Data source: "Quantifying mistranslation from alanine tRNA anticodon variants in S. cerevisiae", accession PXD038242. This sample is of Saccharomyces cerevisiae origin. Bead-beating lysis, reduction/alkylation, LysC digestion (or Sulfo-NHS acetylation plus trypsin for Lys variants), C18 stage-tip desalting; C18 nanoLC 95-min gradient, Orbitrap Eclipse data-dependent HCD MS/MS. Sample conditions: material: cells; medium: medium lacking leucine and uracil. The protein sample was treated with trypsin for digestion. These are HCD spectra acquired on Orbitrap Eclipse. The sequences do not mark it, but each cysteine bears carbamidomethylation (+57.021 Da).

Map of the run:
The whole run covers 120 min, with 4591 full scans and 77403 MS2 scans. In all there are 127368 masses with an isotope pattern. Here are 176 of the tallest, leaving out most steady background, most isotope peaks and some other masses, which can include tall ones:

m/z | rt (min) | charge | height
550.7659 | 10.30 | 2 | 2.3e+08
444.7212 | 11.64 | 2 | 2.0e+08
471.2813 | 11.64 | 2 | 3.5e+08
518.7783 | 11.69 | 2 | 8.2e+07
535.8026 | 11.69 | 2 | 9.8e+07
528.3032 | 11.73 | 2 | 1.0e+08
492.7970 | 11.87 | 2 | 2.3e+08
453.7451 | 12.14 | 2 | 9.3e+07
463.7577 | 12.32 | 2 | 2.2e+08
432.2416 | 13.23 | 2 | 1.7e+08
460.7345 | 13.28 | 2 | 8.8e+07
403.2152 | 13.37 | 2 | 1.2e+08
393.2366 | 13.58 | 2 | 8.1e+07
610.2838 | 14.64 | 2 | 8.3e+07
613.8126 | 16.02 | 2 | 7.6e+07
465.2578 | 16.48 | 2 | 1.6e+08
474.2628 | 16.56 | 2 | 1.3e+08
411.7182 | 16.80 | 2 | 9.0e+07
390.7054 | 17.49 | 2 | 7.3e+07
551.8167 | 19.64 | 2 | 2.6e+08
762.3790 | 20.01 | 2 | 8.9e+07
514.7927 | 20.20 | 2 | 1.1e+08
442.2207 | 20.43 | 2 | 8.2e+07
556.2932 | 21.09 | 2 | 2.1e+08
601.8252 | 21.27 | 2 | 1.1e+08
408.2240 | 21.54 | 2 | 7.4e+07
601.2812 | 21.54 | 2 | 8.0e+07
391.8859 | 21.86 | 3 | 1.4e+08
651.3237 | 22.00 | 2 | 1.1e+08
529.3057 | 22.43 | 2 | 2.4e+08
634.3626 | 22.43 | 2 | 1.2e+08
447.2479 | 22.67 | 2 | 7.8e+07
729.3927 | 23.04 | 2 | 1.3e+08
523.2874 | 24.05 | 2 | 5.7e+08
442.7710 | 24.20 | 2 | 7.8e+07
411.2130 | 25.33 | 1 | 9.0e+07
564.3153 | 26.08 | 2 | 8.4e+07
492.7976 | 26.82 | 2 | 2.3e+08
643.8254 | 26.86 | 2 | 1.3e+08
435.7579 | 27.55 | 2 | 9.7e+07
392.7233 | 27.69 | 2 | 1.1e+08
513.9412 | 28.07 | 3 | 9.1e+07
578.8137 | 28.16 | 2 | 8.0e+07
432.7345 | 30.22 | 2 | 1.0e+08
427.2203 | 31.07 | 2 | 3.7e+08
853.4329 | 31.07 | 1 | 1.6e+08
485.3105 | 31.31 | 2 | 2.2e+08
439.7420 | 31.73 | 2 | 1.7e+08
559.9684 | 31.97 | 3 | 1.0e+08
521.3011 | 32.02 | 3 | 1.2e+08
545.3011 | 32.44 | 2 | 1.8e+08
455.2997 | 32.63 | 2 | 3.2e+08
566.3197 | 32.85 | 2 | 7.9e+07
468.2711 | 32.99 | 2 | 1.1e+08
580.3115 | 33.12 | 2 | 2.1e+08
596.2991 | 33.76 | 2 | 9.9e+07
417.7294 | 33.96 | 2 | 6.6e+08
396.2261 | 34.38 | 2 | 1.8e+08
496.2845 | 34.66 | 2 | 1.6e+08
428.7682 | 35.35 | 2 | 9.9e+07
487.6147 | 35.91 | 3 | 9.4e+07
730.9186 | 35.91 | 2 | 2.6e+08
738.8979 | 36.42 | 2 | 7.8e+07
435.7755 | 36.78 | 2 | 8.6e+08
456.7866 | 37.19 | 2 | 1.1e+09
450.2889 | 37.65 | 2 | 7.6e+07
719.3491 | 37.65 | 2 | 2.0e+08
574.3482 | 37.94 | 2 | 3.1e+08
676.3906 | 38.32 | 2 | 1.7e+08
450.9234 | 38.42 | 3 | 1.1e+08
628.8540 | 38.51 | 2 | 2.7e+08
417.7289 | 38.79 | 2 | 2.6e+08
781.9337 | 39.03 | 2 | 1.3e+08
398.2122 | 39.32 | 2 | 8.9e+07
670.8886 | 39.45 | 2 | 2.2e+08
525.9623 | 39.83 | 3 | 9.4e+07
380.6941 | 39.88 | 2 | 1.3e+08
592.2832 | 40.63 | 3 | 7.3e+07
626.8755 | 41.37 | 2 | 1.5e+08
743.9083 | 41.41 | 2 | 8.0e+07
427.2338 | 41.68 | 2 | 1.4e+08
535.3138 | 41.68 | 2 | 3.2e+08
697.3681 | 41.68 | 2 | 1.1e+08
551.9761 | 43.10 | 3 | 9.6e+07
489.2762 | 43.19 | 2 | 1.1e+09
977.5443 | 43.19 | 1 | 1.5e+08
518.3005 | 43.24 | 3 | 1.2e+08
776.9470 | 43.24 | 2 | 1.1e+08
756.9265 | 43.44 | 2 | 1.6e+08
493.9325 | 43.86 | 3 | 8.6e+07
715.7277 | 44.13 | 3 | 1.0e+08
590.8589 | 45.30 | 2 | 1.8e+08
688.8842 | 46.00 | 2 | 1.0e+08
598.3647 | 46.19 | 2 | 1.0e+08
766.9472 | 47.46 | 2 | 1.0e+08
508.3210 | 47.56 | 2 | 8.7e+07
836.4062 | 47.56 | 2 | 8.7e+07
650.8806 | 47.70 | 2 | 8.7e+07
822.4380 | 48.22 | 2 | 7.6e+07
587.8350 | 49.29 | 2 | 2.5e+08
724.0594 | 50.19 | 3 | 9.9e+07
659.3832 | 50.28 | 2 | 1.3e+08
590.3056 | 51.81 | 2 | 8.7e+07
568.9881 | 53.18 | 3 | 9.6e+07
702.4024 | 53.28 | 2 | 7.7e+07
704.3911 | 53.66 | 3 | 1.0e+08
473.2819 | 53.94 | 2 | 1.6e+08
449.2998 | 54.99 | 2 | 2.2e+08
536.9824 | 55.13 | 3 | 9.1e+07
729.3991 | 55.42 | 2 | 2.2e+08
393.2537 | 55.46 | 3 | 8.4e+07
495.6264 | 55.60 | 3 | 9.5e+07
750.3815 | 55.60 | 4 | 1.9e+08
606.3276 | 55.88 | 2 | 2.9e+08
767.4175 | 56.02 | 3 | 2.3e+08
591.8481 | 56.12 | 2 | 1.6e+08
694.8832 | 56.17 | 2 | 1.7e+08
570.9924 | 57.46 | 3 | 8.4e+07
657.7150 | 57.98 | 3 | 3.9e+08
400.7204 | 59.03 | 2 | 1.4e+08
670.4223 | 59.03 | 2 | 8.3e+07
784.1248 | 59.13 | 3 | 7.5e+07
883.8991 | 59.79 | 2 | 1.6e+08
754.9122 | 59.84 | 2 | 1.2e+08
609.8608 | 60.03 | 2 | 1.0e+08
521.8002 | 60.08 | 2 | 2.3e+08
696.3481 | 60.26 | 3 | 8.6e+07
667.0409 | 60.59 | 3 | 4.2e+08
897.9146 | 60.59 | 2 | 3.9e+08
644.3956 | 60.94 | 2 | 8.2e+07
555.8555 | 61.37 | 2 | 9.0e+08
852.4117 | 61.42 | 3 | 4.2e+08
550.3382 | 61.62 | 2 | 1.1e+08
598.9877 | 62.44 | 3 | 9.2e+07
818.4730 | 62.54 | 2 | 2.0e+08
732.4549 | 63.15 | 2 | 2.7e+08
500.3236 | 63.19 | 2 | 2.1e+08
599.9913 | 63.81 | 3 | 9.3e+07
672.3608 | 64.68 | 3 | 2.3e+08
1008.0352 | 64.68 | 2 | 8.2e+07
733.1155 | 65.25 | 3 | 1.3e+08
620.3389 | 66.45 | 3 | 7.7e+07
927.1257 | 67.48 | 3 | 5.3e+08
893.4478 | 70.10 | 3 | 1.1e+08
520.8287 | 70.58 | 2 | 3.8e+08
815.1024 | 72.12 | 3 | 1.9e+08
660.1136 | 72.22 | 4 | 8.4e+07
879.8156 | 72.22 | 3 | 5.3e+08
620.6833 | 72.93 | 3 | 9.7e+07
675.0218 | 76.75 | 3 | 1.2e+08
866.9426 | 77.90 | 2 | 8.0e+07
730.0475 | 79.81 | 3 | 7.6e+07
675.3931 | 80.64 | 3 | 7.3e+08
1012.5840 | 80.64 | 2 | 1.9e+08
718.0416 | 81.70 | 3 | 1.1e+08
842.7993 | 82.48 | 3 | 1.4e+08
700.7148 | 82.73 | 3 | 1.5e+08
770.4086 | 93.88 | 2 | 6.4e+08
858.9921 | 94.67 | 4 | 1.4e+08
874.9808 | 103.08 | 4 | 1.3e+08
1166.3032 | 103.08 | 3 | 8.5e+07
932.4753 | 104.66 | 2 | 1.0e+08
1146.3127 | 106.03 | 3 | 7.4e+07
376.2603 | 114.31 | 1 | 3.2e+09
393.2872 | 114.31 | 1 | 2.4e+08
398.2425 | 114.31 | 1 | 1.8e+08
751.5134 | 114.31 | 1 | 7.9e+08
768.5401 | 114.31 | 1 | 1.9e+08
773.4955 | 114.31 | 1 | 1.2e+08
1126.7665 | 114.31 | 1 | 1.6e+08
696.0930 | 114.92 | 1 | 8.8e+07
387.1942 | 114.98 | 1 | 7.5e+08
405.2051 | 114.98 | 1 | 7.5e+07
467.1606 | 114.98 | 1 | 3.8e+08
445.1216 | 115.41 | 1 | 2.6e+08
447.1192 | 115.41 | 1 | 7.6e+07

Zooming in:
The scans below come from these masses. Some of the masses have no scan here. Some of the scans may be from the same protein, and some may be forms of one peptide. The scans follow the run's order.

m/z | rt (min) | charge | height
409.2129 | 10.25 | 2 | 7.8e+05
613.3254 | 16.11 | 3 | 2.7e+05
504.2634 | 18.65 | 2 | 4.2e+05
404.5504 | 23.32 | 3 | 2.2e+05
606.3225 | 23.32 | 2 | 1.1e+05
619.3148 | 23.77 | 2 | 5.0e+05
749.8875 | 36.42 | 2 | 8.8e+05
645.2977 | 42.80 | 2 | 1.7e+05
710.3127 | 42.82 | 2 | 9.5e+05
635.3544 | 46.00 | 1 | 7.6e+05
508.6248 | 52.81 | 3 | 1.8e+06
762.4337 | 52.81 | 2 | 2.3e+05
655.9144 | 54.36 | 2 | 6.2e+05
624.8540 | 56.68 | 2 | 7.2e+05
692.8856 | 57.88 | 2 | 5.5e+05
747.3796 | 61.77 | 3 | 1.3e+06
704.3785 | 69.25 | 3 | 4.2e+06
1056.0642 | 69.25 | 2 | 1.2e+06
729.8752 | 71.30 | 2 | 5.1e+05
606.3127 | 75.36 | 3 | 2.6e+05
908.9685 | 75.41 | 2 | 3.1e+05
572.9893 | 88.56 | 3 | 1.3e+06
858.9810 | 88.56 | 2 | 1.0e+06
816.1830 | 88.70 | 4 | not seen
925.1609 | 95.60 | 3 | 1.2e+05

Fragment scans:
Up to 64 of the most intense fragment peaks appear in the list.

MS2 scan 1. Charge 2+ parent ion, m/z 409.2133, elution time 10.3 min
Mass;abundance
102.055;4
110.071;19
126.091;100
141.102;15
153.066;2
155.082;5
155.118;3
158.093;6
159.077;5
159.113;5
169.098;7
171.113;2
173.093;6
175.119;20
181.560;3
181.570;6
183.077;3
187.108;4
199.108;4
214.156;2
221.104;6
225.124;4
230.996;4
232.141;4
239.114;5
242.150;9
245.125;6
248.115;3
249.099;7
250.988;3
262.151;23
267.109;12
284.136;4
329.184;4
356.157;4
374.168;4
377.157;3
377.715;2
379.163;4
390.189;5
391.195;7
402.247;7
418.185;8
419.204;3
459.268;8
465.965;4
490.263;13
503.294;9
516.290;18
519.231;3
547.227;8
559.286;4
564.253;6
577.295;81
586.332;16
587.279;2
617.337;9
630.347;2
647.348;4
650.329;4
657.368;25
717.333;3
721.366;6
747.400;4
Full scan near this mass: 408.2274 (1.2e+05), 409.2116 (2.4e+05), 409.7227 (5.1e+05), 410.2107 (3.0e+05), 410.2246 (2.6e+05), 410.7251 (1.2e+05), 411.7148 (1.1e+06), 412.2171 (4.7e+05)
First choice: EATGGNLR, probability 0.90
Explained peaks: 175.12 [y1] | 402.25 [y3] | 459.27 [y4] | 516.29 [y5] | 617.34 [y6] | 158.09 [y1-17] | 183.08 [b2-18] | 102.06 [a1] | 173.09 [a2]

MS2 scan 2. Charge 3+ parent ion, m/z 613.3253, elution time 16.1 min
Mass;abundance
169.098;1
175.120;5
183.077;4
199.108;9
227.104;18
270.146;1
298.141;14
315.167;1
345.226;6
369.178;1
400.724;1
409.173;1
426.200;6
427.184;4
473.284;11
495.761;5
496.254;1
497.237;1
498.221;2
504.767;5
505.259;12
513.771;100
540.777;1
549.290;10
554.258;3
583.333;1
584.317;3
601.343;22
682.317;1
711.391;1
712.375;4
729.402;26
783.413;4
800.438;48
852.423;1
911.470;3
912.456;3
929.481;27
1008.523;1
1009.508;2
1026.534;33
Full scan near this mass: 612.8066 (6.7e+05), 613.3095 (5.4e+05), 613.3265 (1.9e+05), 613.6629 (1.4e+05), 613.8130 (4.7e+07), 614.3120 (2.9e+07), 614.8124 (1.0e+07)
First choice: no confident match

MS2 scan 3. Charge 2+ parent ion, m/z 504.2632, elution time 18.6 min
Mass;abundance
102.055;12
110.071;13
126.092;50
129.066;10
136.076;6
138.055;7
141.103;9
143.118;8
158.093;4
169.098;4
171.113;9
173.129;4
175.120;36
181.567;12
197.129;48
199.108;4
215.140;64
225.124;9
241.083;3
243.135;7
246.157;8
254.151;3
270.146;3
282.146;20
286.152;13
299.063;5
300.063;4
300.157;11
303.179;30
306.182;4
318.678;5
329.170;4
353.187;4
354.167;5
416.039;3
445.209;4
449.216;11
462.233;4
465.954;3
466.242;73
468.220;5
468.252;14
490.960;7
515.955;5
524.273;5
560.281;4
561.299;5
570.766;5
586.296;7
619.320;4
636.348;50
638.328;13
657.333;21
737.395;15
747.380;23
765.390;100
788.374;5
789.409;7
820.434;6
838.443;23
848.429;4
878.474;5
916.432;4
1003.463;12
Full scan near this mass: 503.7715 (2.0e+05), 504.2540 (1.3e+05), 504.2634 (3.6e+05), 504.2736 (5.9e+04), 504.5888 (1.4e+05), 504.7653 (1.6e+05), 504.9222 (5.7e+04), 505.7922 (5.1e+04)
First choice: EIEK(ac)YQR, probability 0.99
Explained peaks: 175.12 [y1] | 303.18 [y2] | 466.24 [y3] | 636.35 [y4] | 318.68 [y4(2+)] | 765.39 [y5] | 878.47 [y6] | 243.14 [b2] | 158.09 [y1-17] | 286.15 [y2-17] | 449.22 [y3-17] | 619.32 [y4-17] | 747.38 [y5-18] | 225.12 [b2-18] | 354.17 [b3-18] | 524.27 [b4-18] | 102.06 [a1] | 215.14 [a2] | 282.15 [int EK(ac)-18] | 300.16 [int EK(ac)] | 462.23 [int K(ac)YQ] | 126.09 [immonium K(ac)-17] | 136.08 [immonium Y] | 143.12 [immonium K(ac)]

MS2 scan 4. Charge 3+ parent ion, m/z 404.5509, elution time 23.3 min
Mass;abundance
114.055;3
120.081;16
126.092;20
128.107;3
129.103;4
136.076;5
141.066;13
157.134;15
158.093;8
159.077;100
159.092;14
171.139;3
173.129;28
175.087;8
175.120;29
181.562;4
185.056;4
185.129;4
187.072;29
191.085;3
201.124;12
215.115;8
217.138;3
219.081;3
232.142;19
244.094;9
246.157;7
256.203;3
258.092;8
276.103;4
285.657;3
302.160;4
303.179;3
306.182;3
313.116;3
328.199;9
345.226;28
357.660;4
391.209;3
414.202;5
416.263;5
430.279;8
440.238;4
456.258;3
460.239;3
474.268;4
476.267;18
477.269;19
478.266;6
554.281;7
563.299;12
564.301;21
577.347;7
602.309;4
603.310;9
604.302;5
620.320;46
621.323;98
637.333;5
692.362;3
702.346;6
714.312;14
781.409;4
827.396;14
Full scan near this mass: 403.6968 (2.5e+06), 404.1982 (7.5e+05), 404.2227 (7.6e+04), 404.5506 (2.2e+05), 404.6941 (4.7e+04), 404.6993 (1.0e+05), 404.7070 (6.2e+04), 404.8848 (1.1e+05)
First choice: TVAILCNHQR, probability 0.99
Explained peaks: 175.12 [y1] | 303.18 [y2] | 440.24 [y3] | 554.28 [y4] | 714.31 [y5] | 357.66 [y5(2+)] | 827.40 [y6] | 414.20 [y6(2+)] | 201.12 [b2] | 158.09 [y1-17] | 173.13 [a2]
Probable second peptide in the scan: DAGSMLGR, 2+, precursor 403.70. Ions: 187.07 [b2] | 232.14 [y2] | 244.09 [b3] | 345.23 [y3] | 476.27 [y4] | 563.30 [y5] | 620.32 [y6]

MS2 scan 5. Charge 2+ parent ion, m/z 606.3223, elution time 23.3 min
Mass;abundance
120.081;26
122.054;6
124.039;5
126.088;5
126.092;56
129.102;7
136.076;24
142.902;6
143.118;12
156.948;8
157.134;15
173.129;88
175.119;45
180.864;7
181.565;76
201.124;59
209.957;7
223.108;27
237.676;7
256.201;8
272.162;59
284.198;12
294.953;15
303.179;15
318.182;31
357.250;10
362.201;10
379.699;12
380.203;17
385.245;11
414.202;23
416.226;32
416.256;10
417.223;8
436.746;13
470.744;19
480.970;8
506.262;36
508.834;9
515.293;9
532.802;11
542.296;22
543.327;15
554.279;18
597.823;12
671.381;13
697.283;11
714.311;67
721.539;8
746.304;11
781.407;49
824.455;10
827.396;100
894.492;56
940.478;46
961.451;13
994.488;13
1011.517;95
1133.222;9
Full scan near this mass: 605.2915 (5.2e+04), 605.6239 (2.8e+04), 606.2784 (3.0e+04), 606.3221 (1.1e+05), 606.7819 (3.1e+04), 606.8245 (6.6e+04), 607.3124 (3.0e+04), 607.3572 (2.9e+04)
The same neutral mass as scan 4, at another charge and at about the same time. The peaks in common include scan 4's b2, y1, y2, y4, y5, y6 and y6(2+).
First choice: TVAILCNHQR, probability 0.99
Explained peaks: 175.12 [y1] | 303.18 [y2] | 554.28 [y4] | 714.31 [y5] | 827.40 [y6] | 414.20 [y6(2+)] | 940.48 [y7] | 470.74 [y7(2+)] | 1011.52 [y8] | 506.26 [y8(2+)] | 201.12 [b2] | 272.16 [b3] | 385.25 [b4] | 697.28 [y5-17] | 994.49 [y8-17] | 173.13 [a2] | 357.25 [a4] | 284.20 [int VAI]

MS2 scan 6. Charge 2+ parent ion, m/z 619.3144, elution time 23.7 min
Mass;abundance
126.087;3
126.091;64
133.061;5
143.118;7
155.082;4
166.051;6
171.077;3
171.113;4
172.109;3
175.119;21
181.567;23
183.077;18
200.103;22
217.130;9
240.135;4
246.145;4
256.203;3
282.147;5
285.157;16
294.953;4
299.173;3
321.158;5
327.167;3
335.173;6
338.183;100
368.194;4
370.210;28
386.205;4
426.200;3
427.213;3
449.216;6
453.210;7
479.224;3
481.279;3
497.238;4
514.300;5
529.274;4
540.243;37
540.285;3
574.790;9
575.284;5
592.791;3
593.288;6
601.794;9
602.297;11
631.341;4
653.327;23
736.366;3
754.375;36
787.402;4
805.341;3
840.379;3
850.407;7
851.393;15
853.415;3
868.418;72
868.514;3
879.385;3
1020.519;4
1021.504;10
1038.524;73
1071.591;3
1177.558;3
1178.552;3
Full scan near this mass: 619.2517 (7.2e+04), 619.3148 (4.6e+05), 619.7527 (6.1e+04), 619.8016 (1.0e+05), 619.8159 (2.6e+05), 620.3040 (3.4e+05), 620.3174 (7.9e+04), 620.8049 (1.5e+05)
First choice: AQK(ac)NTISDYR, probability 0.99
Explained peaks: 175.12 [y1] | 338.18 [y2] | 453.21 [y3] | 540.24 [y4] | 653.33 [y5] | 327.17 [y5(2+)] | 754.38 [y6] | 868.42 [y7] | 1038.52 [y8] | 200.10 [b2] | 370.21 [b3] | 321.16 [y2-17] | 736.37 [y6-18] | 850.41 [y7-18] | 851.39 [y7-17] | 426.20 [y7-17(2+)] | 1020.52 [y8-18] | 1021.50 [y8-17] | 574.79 [y9-18(2+)] | 575.28 [y9-17(2+)] | 183.08 [b2-17] | 172.11 [a2] | 285.16 [int K(ac)N] | 299.17 [int QK(ac)] | 368.19 [int K(ac)NT-18] | 386.21 [int K(ac)NT] | 126.09 [immonium K(ac)-17] | 143.12 [immonium K(ac)]

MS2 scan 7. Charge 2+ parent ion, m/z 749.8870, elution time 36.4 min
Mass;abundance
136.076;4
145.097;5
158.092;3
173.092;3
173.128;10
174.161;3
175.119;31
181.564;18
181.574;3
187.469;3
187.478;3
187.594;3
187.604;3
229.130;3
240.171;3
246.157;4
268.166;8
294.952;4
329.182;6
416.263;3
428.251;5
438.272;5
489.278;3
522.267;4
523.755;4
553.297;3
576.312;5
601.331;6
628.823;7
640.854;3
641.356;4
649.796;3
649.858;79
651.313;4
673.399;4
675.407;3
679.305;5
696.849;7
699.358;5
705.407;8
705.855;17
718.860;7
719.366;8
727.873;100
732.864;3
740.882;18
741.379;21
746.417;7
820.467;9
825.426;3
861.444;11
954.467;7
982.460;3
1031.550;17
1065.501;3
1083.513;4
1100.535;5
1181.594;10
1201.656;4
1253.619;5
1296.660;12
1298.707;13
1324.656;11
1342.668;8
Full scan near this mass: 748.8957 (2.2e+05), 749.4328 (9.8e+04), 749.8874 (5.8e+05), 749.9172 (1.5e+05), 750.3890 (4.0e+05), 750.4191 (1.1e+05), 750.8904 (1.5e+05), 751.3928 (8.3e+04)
First choice: GQSDYKKFEK(ac)AR, probability 0.35
Explained peaks: 175.12 [y1] | 246.16 [y2] | 416.26 [y3] | 820.47 [y6] | 679.31 [b6] | 954.47 [b8] | 1083.51 [b9] | 1253.62 [b10] | 1324.66 [b11] | 229.13 [y2-17] | 1296.66 [y10-17] | 1065.50 [b9-18] | 158.09 [a2] | 651.31 [a6] | 740.88 [parent-18(2+)] | 741.38 [parent-17(2+)] | 136.08 [immonium Y]

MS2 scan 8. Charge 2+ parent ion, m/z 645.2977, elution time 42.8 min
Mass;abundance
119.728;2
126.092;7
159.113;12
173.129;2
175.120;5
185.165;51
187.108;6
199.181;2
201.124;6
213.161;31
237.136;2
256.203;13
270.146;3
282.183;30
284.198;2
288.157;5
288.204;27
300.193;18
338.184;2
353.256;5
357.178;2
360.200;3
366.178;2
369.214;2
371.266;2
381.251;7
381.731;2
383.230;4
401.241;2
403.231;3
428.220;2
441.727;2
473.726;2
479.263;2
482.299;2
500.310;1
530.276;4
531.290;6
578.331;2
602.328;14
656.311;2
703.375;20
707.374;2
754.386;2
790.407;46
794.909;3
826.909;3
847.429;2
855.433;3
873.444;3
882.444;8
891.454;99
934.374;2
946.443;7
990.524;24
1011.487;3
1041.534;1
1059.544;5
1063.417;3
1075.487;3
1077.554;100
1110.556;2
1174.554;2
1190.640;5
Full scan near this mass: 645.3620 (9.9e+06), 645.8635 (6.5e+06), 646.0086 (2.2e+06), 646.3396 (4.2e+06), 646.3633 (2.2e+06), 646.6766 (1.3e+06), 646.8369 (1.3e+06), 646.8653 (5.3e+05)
First choice: ILESCSFDYR, probability 0.30
Explained peaks: 175.12 [y1] | 338.18 [y2] | 934.37 [y7] | 1063.42 [y8] | 199.18 [a2]

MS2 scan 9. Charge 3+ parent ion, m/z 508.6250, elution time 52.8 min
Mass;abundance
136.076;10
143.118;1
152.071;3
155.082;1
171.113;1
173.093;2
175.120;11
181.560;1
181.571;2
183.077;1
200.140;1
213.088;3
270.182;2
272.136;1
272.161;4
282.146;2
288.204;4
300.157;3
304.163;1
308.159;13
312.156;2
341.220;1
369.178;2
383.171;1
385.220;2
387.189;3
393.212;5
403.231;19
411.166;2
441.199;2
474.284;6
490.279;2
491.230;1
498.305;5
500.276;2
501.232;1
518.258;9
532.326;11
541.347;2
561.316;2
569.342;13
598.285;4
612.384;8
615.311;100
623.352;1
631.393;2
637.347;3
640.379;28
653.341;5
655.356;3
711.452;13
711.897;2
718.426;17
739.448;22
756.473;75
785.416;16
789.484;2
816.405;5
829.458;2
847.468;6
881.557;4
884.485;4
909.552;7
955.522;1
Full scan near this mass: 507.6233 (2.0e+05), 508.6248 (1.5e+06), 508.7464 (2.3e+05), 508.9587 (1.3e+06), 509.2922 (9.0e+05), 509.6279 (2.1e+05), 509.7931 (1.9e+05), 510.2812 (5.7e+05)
First choice: RDILAAVK(ac)PDVER, probability 0.99
Explained peaks: 175.12 [y1] | 304.16 [y2] | 403.23 [y3] | 518.26 [y4] | 615.31 [y5] | 308.16 [y5(2+)] | 785.42 [y6] | 393.21 [y6(2+)] | 884.49 [y7] | 955.52 [y8] | 272.14 [b2] | 385.22 [b3] | 498.31 [b4] | 569.34 [b5] | 640.38 [b6] | 739.45 [b7] | 909.55 [b8] | 561.32 [b10(2+)] | 501.23 [y4-17] | 598.29 [y5-17] | 623.35 [b6-17] | 541.35 [a5] | 612.38 [a6] | 711.45 [a7] | 881.56 [a8] | 171.11 [int AV] | 213.09 [int PD] | 270.18 [int VK(ac)] | 312.16 [int PDV] | 341.22 [int AVK(ac)] | 441.20 [int PDVE] | 143.12 [immonium K(ac)]

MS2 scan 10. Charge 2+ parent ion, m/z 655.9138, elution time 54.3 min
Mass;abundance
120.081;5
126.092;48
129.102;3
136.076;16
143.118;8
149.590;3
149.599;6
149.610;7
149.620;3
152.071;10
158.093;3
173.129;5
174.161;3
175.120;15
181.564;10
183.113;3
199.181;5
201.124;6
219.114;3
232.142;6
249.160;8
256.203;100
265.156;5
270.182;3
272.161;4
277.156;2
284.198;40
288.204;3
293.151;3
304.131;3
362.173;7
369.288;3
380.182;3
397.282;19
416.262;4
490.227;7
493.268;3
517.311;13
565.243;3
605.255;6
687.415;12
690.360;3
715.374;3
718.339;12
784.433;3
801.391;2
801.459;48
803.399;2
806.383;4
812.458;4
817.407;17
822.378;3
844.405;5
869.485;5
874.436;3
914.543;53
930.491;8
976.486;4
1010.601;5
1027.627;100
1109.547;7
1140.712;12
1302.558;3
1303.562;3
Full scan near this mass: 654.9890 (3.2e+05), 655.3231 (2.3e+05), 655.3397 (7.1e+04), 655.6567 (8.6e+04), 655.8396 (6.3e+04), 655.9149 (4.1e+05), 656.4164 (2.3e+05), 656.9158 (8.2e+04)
First choice: no confident match

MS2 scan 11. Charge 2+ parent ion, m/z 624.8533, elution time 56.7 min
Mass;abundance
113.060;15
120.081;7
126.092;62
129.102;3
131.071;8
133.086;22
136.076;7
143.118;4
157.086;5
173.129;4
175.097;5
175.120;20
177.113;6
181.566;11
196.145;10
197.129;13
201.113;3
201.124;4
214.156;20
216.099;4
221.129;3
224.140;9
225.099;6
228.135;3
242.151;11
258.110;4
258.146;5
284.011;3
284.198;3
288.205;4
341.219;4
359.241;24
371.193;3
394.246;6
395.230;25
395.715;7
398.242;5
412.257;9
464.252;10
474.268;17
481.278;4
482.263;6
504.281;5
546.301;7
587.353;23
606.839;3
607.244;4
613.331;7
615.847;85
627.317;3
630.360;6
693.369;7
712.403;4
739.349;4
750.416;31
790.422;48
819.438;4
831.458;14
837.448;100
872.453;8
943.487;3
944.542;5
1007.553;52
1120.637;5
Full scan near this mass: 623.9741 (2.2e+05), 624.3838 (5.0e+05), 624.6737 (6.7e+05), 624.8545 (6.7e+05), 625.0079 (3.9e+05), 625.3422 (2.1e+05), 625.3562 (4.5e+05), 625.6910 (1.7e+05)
First choice: QLK(ac)SYIDAIR, probability 0.99
Explained peaks: 175.12 [y1] | 288.21 [y2] | 359.24 [y3] | 474.27 [y4] | 587.35 [y5] | 750.42 [y6] | 837.45 [y7] | 1007.55 [y8] | 504.28 [y8(2+)] | 1120.64 [y9] | 242.15 [b2] | 412.26 [b3] | 819.44 [y7-18] | 224.14 [b2-18] | 394.25 [b3-18] | 395.23 [b3-17] | 481.28 [b4-18] | 482.26 [b4-17] | 872.45 [b7-18] | 943.49 [b8-18] | 214.16 [a2] | 615.85 [parent-18(2+)] | 258.15 [int K(ac)S] | 284.20 [int LK(ac)] | 126.09 [immonium K(ac)-17] | 136.08 [immonium Y] | 143.12 [immonium K(ac)]

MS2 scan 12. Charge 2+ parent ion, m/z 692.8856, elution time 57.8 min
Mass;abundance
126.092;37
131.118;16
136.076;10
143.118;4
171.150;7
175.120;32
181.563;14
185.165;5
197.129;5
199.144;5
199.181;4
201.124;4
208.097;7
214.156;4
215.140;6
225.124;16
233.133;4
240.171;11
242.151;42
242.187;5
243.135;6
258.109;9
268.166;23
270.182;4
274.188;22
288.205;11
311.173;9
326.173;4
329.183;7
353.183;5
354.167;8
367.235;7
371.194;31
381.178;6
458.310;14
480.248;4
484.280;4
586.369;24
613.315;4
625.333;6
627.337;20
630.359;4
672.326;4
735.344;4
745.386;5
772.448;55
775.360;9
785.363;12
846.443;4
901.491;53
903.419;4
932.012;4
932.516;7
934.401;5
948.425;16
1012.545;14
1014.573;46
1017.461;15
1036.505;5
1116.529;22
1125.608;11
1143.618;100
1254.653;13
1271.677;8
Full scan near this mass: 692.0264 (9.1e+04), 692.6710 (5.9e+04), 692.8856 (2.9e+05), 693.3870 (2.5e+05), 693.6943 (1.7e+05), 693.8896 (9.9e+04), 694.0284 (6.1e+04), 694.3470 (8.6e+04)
First choice: IQELEWQK(ac)IR, probability 0.99
Explained peaks: 175.12 [y1] | 288.21 [y2] | 458.31 [y3] | 586.37 [y4] | 772.45 [y5] | 901.49 [y6] | 1014.57 [y7] | 1143.62 [y8] | 1271.68 [y9] | 242.15 [b2] | 371.19 [b3] | 484.28 [b4] | 613.32 [b5] | 1125.61 [y8-18] | 1254.65 [y9-17] | 627.34 [y9-18(2+)] | 225.12 [b2-17] | 353.18 [b3-18] | 354.17 [b3-17] | 214.16 [a2] | 215.14 [int EL-28] | 243.14 [int EL] | 258.11 [int QE] | 126.09 [immonium K(ac)-17] | 143.12 [immonium K(ac)]

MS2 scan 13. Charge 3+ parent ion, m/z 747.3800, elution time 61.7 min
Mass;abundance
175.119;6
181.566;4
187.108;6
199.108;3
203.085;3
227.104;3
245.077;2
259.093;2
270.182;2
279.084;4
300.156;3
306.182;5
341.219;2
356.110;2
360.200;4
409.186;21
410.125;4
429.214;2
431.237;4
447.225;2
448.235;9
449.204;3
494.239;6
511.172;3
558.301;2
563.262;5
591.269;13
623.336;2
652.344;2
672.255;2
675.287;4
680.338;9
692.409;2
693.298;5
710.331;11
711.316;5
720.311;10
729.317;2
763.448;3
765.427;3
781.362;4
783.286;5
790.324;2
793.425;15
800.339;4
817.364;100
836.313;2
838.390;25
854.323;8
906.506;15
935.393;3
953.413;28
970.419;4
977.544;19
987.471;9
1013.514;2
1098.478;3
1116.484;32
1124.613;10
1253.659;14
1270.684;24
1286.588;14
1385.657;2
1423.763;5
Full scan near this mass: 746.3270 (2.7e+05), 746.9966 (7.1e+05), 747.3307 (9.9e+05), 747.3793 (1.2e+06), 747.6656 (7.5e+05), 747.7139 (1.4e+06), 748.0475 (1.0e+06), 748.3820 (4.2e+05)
First choice: DVSK(ac)AHLLAFEK(ac)PECAGQR, probability 0.90
Explained peaks: 175.12 [y1] | 360.20 [y3] | 431.24 [y4] | 591.27 [y5] | 720.31 [y6] | 817.36 [y7] | 409.19 [y7(2+)] | 987.47 [y8] | 494.24 [y8(2+)] | 1013.51 [y17(2+)] | 680.34 [b6] | 793.43 [b7] | 906.51 [b8] | 977.54 [b9] | 1124.61 [b10] | 1253.66 [b11] | 1423.76 [b12] | 800.34 [y7-17] | 187.11 [a2] | 652.34 [a6] | 765.43 [a7] | 199.11 [int PE-28] | 227.10 [int PE] | 300.16 [int EK(ac)] | 429.21 [int FEK(ac)-18] | 447.23 [int FEK(ac)]

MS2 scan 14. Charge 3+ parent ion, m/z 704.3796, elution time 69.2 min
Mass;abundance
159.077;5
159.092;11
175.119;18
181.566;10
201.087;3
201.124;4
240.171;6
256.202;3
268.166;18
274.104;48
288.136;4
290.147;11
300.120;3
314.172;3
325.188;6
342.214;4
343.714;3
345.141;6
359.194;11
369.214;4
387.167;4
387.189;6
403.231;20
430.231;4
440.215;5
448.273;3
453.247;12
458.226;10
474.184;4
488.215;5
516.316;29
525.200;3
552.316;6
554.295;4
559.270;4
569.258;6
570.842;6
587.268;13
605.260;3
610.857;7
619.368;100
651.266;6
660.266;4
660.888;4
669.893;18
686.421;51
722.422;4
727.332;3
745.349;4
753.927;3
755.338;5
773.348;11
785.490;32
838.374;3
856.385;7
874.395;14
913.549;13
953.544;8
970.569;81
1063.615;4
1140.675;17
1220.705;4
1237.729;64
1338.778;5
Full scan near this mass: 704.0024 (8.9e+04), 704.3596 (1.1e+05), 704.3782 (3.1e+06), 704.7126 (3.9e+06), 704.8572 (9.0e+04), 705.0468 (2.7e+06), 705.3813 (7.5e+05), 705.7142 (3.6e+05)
First choice: TGDIAEWTPK(ac)GQVK(ac)IIDR, probability 0.90
Explained peaks: 175.12 [y1] | 290.15 [y2] | 403.23 [y3] | 516.32 [y4] | 686.42 [y5] | 343.71 [y5(2+)] | 785.49 [y6] | 913.55 [y7] | 970.57 [y8] | 1140.68 [y9] | 570.84 [y9(2+)] | 1237.73 [y10] | 619.37 [y10(2+)] | 1338.78 [y11] | 669.89 [y11(2+)] | 159.08 [b2] | 274.10 [b3] | 387.19 [b4] | 458.23 [b5] | 587.27 [b6] | 773.35 [b7] | 874.40 [b8] | 448.27 [y7-18(2+)] | 953.54 [y8-17] | 1220.71 [y10-17] | 610.86 [y10-17(2+)] | 660.89 [y11-18(2+)] | 753.93 [y12-18(2+)] | 440.22 [b5-18] | 569.26 [b6-18] | 755.34 [b7-18] | 856.39 [b8-18] | 359.19 [a4] | 430.23 [a5] | 559.27 [a6] | 745.35 [a7] | 201.09 [int AE] | 240.17 [int PK(ac)-28] | 268.17 [int PK(ac)] | 288.14 [int WT] | 314.17 [int IAE] | 325.19 [int PK(ac)G] | 369.21 [int TPK(ac)] | 387.17 [int AEW] | 453.25 [int PK(ac)GQ] | 488.22 [int AEWT] | 552.32 [int PK(ac)GQV] | 722.42 [int PK(ac)GQVK(ac)] | 159.09 [immonium W]

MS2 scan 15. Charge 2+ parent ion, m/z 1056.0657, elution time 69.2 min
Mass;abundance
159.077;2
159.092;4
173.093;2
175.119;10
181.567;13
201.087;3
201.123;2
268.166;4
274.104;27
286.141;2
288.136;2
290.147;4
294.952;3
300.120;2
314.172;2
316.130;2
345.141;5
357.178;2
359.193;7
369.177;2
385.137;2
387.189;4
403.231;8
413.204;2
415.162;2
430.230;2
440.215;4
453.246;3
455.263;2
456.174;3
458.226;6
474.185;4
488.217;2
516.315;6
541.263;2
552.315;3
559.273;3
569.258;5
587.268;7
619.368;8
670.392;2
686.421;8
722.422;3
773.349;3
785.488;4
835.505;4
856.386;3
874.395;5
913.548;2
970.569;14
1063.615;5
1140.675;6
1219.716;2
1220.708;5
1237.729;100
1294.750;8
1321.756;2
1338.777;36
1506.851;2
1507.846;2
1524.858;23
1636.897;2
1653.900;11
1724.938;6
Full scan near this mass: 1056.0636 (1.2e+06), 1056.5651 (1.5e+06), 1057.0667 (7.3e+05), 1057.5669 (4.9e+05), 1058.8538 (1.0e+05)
Same neutral mass as scan 14, in a different charge state and at about the same time. Shared peaks include scan 14's y5, y6, y7, y8, y9, y10, y10(2+) and y11.
First choice: TGDIAEWTPK(ac)GQVK(ac)IIDR, probability 0.90
Explained peaks: 175.12 [y1] | 290.15 [y2] | 403.23 [y3] | 516.32 [y4] | 686.42 [y5] | 785.49 [y6] | 913.55 [y7] | 970.57 [y8] | 1140.68 [y9] | 1237.73 [y10] | 619.37 [y10(2+)] | 1338.78 [y11] | 1524.86 [y12] | 1653.90 [y13] | 1724.94 [y14] | 159.08 [b2] | 274.10 [b3] | 387.19 [b4] | 458.23 [b5] | 587.27 [b6] | 773.35 [b7] | 874.40 [b8] | 1219.72 [y10-18] | 1220.71 [y10-17] | 1321.76 [y11-17] | 1506.85 [y12-18] | 369.18 [b4-18] | 440.22 [b5-18] | 569.26 [b6-18] | 856.39 [b8-18] | 359.19 [a4] | 430.23 [a5] | 559.27 [a6] | 173.09 [int AE-28] | 201.09 [int AE] | 268.17 [int PK(ac)] | 286.14 [int GDI] | 288.14 [int WT] | 314.17 [int IAE] | 316.13 [int EW] | 357.18 [int GDIA] | 453.25 [int PK(ac)GQ] | 455.26 [int K(ac)GQV] | 488.22 [int AEWT] | 552.32 [int PK(ac)GQV] | 722.42 [int PK(ac)GQVK(ac)] | 159.09 [immonium W] | 1507.85 [y12-18 iso1]

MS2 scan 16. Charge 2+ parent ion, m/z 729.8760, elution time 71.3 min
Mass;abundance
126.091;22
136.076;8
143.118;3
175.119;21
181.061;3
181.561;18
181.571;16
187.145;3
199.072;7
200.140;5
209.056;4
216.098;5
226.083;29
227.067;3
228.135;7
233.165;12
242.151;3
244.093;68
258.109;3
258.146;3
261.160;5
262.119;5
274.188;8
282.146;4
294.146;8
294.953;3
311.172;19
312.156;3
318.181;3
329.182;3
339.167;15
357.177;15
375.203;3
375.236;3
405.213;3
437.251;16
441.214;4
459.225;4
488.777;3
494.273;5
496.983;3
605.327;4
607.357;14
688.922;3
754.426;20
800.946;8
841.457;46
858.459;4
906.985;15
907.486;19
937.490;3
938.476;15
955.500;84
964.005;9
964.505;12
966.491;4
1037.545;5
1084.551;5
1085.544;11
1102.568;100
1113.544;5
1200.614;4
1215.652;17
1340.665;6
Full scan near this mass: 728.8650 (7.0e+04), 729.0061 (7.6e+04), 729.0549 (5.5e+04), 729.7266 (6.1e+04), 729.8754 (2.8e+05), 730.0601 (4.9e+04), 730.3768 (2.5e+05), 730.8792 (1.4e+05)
First choice: ENIFNSFK(ac)YVR, probability 0.99
Explained peaks: 175.12 [y1] | 274.19 [y2] | 437.25 [y3] | 607.36 [y4] | 754.43 [y5] | 841.46 [y6] | 955.50 [y7] | 1102.57 [y8] | 1215.65 [y9] | 244.09 [b2] | 357.18 [b3] | 937.49 [y7-18] | 938.48 [y7-17] | 1084.55 [y8-18] | 1085.54 [y8-17] | 226.08 [b2-18] | 227.07 [b2-17] | 339.17 [b3-18] | 216.10 [a2] | 329.18 [a3] | 200.14 [int NI-28] | 228.14 [int NI] | 233.17 [int IF-28] | 261.16 [int IF] | 262.12 [int FN] | 318.18 [int FK(ac)] | 375.20 [int NIF] | 405.21 [int SFK(ac)] | 126.09 [immonium K(ac)-17] | 136.08 [immonium Y] | 143.12 [immonium K(ac)]

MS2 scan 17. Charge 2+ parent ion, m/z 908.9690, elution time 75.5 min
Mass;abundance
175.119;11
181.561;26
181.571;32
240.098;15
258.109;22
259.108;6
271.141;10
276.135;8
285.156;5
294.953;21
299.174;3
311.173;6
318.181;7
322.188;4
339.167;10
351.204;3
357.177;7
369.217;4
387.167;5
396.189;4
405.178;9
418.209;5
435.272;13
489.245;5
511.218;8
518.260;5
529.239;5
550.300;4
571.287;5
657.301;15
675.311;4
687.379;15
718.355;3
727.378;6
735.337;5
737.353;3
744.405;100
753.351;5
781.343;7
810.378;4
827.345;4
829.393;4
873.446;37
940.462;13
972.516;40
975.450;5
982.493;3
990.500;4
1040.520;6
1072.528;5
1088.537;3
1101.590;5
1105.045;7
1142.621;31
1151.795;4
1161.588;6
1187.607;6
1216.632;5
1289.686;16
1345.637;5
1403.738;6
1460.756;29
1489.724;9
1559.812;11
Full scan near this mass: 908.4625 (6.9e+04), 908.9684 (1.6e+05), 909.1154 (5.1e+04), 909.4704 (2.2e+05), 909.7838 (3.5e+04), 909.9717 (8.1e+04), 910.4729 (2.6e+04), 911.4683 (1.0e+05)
First choice: EQVGNFK(ac)VEPPDLFR, probability 0.99
Explained peaks: 175.12 [y1] | 322.19 [y2] | 435.27 [y3] | 550.30 [y4] | 744.41 [y6] | 873.45 [y7] | 972.52 [y8] | 1142.62 [y9] | 1289.69 [y10] | 1403.74 [y11] | 1460.76 [y12] | 1559.81 [y13] | 258.11 [b2] | 357.18 [b3] | 675.31 [b6] | 727.38 [y6-17] | 240.10 [b2-18] | 339.17 [b3-18] | 396.19 [b4-18] | 511.22 [b5-17] | 657.30 [b6-18] | 271.14 [int VGN] | 285.16 [int QVG] | 318.18 [int FK(ac)] | 418.21 [int VGNF] | 489.25 [int GNFK(ac)]

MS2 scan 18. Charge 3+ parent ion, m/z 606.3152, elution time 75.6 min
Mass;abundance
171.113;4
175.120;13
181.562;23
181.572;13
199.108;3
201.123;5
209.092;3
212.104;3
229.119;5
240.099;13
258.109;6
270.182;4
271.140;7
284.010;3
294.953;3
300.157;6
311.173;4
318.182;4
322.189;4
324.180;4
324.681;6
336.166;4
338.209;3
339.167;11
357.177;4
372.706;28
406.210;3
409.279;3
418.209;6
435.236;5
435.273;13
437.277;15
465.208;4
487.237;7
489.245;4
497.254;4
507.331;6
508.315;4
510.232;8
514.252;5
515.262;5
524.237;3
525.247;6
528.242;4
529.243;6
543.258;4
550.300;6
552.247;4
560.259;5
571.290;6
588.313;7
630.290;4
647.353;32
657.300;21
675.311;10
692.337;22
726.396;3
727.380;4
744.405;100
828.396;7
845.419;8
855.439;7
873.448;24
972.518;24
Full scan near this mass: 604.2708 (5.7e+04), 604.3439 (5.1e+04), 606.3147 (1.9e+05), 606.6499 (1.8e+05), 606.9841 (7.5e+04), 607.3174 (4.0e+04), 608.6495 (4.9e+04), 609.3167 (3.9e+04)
The same neutral mass as scan 17, at another charge and at about the same time. Recurring here: that scan's b6, y1, y2, y3, y4, y6, y7 and y8.
First choice: EQVGNFK(ac)VEPPDLFR, probability 0.99
Explained peaks: 175.12 [y1] | 322.19 [y2] | 435.27 [y3] | 550.30 [y4] | 647.35 [y5] | 324.18 [y5(2+)] | 744.41 [y6] | 372.71 [y6(2+)] | 873.45 [y7] | 972.52 [y8] | 258.11 [b2] | 357.18 [b3] | 528.24 [b5] | 675.31 [b6] | 845.42 [b7] | 726.40 [y6-18] | 727.38 [y6-17] | 855.44 [y7-18] | 240.10 [b2-18] | 339.17 [b3-18] | 510.23 [b5-18] | 657.30 [b6-18] | 828.40 [b7-17] | 201.12 [int VE-28] | 229.12 [int VE] | 270.18 [int K(ac)V] | 271.14 [int VGN] | 318.18 [int FK(ac)] | 418.21 [int VGNF] | 489.25 [int GNFK(ac)]

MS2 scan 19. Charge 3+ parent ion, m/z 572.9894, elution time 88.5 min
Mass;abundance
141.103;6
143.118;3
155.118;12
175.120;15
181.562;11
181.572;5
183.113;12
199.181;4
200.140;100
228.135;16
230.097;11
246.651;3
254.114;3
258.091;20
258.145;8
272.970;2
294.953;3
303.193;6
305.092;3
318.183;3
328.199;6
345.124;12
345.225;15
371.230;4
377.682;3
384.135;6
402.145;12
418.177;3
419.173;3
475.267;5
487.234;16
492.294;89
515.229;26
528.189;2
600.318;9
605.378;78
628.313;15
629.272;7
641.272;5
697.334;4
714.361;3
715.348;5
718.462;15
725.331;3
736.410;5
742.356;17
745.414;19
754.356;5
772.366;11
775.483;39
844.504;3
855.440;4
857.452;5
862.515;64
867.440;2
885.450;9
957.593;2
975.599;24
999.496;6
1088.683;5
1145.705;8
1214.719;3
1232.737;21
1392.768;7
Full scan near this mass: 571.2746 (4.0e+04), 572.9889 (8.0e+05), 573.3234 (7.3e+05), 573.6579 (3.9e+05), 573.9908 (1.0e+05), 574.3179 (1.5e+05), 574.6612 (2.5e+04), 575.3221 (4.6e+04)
First choice: NIPCSGLLSGLIFK(ac)R, probability 0.99
Explained peaks: 175.12 [y1] | 345.23 [y2] | 492.29 [y3] | 246.65 [y3(2+)] | 605.38 [y4] | 303.19 [y4(2+)] | 718.46 [y5] | 775.48 [y6] | 862.52 [y7] | 975.60 [y8] | 1088.68 [y9] | 1145.71 [y10] | 1232.74 [y11] | 1392.77 [y12] | 745.41 [y13(2+)] | 228.14 [b2] | 629.27 [b6] | 742.36 [b7] | 855.44 [b8] | 999.50 [b10] | 328.20 [y2-17] | 475.27 [y3-17] | 844.50 [y7-18] | 957.59 [y8-18] | 1214.72 [y11-18] | 736.41 [y13-18(2+)] | 725.33 [b7-17] | 200.14 [a2] | 714.36 [a7] | 230.10 [int PC-28] | 258.09 [int PC] | 258.15 [int SGL] | 305.09 [int CSG] | 318.18 [int FK(ac)] | 345.12 [int PCS] | 371.23 [int SGLL] | 402.15 [int PCSG] | 418.18 [int CSGL] | 515.23 [int PCSGL] | 628.31 [int PCSGLL] | 143.12 [immonium K(ac)]

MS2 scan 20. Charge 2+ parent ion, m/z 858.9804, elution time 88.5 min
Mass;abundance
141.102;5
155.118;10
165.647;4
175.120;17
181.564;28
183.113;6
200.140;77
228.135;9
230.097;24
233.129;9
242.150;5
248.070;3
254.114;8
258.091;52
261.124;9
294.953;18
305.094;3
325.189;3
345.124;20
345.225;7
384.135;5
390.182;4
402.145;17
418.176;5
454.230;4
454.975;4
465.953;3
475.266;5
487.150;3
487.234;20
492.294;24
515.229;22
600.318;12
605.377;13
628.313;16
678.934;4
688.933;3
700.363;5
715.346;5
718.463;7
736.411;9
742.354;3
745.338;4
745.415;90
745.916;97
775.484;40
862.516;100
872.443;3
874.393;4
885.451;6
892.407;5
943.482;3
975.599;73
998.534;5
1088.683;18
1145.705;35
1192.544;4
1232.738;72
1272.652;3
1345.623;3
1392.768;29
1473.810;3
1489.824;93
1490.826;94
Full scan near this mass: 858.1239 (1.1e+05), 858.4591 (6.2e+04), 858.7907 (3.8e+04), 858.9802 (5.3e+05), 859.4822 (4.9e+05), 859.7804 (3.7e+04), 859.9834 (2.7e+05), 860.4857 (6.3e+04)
The same neutral mass as scan 19, at another charge and at about the same time. The peaks in common include that scan's y6, y7, y8, y9, y10, y11, y12 and y13(2+).
First choice: NIPCSGLLSGLIFK(ac)R, probability 0.99
Explained peaks: 175.12 [y1] | 345.23 [y2] | 492.29 [y3] | 605.38 [y4] | 718.46 [y5] | 775.48 [y6] | 862.52 [y7] | 975.60 [y8] | 1088.68 [y9] | 1145.71 [y10] | 1232.74 [y11] | 1392.77 [y12] | 1489.82 [y13] | 745.42 [y13(2+)] | 228.14 [b2] | 325.19 [b3] | 742.35 [b7] | 475.27 [y3-17] | 736.41 [y13-18(2+)] | 200.14 [a2] | 230.10 [int PC-28] | 248.07 [int CS] | 258.09 [int PC] | 305.09 [int CSG] | 345.12 [int PCS] | 402.15 [int PCSG] | 418.18 [int CSGL] | 515.23 [int PCSGL] | 628.31 [int PCSGLL] | 745.92 [y13(2+) iso1] | 1490.83 [y13 iso1]

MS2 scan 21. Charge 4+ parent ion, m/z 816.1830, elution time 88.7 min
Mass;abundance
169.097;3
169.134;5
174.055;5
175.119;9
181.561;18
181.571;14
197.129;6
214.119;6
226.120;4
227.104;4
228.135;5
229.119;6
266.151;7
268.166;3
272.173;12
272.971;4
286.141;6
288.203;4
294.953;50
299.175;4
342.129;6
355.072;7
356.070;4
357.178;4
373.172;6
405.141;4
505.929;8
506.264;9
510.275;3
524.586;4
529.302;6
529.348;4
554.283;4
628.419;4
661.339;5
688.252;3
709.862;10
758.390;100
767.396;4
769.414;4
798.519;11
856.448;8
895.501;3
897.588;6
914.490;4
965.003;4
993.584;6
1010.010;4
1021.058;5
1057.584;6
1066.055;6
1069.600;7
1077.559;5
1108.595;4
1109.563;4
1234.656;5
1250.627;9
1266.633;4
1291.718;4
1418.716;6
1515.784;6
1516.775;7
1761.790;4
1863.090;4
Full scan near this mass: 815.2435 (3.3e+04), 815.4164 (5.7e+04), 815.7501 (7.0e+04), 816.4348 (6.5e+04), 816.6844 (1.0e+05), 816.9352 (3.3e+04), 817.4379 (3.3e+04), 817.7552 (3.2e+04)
First choice: VNPEDIVLNLSK(ac)DAPVPPAPEGHK(ac)WGEIR, probability 0.30
Explained peaks: 175.12 [y1] | 288.20 [y2] | 1250.63 [y10] | 661.34 [y11(2+)] | 1418.72 [y12] | 709.86 [y12(2+)] | 1515.78 [y13] | 758.39 [y13(2+)] | 505.93 [y13(3+)] | 856.45 [y15(2+)] | 214.12 [b2] | 767.40 [b7] | 266.15 [int PPA] | 268.17 [int APV] | 342.13 [int PED] | 357.18 [int K(ac)DA] | 373.17 [int SK(ac)D] | 554.28 [int PEDIV] | 506.26 [y13(3+) iso1] | 1516.78 [y13 iso1]

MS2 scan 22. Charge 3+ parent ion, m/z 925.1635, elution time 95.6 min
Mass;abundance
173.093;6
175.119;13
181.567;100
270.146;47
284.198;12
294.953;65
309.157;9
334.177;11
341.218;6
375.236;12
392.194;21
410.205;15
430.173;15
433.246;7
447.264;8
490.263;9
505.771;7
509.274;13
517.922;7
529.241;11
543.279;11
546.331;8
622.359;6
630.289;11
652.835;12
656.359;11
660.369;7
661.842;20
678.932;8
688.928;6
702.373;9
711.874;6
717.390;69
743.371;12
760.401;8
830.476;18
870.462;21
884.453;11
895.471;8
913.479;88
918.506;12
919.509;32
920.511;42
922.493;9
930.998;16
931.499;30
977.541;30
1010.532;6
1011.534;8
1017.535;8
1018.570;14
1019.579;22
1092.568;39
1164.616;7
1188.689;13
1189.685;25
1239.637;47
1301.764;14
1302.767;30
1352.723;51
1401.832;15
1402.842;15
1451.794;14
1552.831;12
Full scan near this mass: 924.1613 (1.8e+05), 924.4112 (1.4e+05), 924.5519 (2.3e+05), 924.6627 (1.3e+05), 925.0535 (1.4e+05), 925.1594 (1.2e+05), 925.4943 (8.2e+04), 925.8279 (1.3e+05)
First choice: YEHVTLK(ac)PPNTVIFDFLGK(ac)DSIR, probability 0.90
Explained peaks: 175.12 [y1] | 375.24 [y3] | 490.26 [y4] | 660.37 [y5] | 717.39 [y6] | 830.48 [y7] | 977.54 [y8] | 1092.57 [y9] | 1239.64 [y10] | 1352.72 [y11] | 1451.79 [y12] | 1552.83 [y13] | 931.00 [y16(2+)] | 430.17 [b3] | 529.24 [b4] | 630.29 [b5] | 743.37 [b6] | 913.48 [b7] | 1010.53 [b8] | 505.77 [b8(2+)] | 661.84 [b11(2+)] | 922.49 [y16-17(2+)] | 895.47 [b7-18] | 652.84 [b11-18(2+)] | 702.37 [b12-18(2+)] | 284.20 [int LK(ac)] | 309.16 [int PPN] | 341.22 [int LGK(ac)] | 410.21 [int PPNT] | 509.27 [int PPNTV] | 622.36 [int PPNTVI] | 931.50 [y16(2+) iso1] | 1011.53 [b8 iso1]

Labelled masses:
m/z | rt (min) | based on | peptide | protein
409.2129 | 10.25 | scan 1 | EATGGNLR | FAA4
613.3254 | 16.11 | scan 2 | no label | -
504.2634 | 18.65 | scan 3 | EIEK(ac)YQR | TOP1
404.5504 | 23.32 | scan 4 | TVAILCNHQR | TOP1
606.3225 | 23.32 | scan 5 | TVAILCNHQR | TOP1
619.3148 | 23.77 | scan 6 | AQK(ac)NTISDYR | CTK2
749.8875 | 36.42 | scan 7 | GQSDYKKFEK(ac)AR (only a guess) | TOP1, if the peptide is right
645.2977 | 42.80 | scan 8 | ILESCSFDYR (only a guess) | CTK2, if the peptide is right
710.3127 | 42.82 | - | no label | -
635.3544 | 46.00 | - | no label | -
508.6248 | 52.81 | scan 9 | RDILAAVK(ac)PDVER | FAA4
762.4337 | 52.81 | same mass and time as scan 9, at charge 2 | RDILAAVK(ac)PDVER | FAA4
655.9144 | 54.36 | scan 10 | no label | -
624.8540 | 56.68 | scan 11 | QLK(ac)SYIDAIR | TOP1
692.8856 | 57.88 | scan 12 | IQELEWQK(ac)IR | TOP1
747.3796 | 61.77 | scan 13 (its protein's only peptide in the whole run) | DVSK(ac)AHLLAFEK(ac)PECAGQR | YGL039W (rests on one peptide)
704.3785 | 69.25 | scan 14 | TGDIAEWTPK(ac)GQVK(ac)IIDR | FAA4
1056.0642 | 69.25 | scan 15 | TGDIAEWTPK(ac)GQVK(ac)IIDR | FAA4
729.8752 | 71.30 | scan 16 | ENIFNSFK(ac)YVR | TOP1
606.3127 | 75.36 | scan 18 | EQVGNFK(ac)VEPPDLFR | TOP1
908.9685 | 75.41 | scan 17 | EQVGNFK(ac)VEPPDLFR | TOP1
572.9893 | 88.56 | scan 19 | NIPCSGLLSGLIFK(ac)R | FAA4
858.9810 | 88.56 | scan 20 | NIPCSGLLSGLIFK(ac)R | FAA4
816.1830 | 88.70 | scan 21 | VNPEDIVLNLSK(ac)DAPVPPAPEGHK(ac)WGEIR (only a guess) | TOP1, if the peptide is right
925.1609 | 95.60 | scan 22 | YEHVTLK(ac)PPNTVIFDFLGK(ac)DSIR | TOP1

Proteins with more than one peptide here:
- Scans 1, 9, 14, 15, 19 and 20: 4 peptides of Long-chain-fatty-acid--CoA ligase 4 (FAA4, P47912). These scans cover residues 400-414, 417-424, 532-549 and 676-688 of its 694 residues.
- Scans 3, 4, 5, 11, 12, 16, 17, 18 and 22: 7 peptides of DNA topoisomerase 1 (TOP1, P04786). These scans cover residues 280-294, 350-360, 381-390, 440-462, 551-560, 577-586 and 628-634 of its 769 residues. Scans 7 and 21 may belong here too.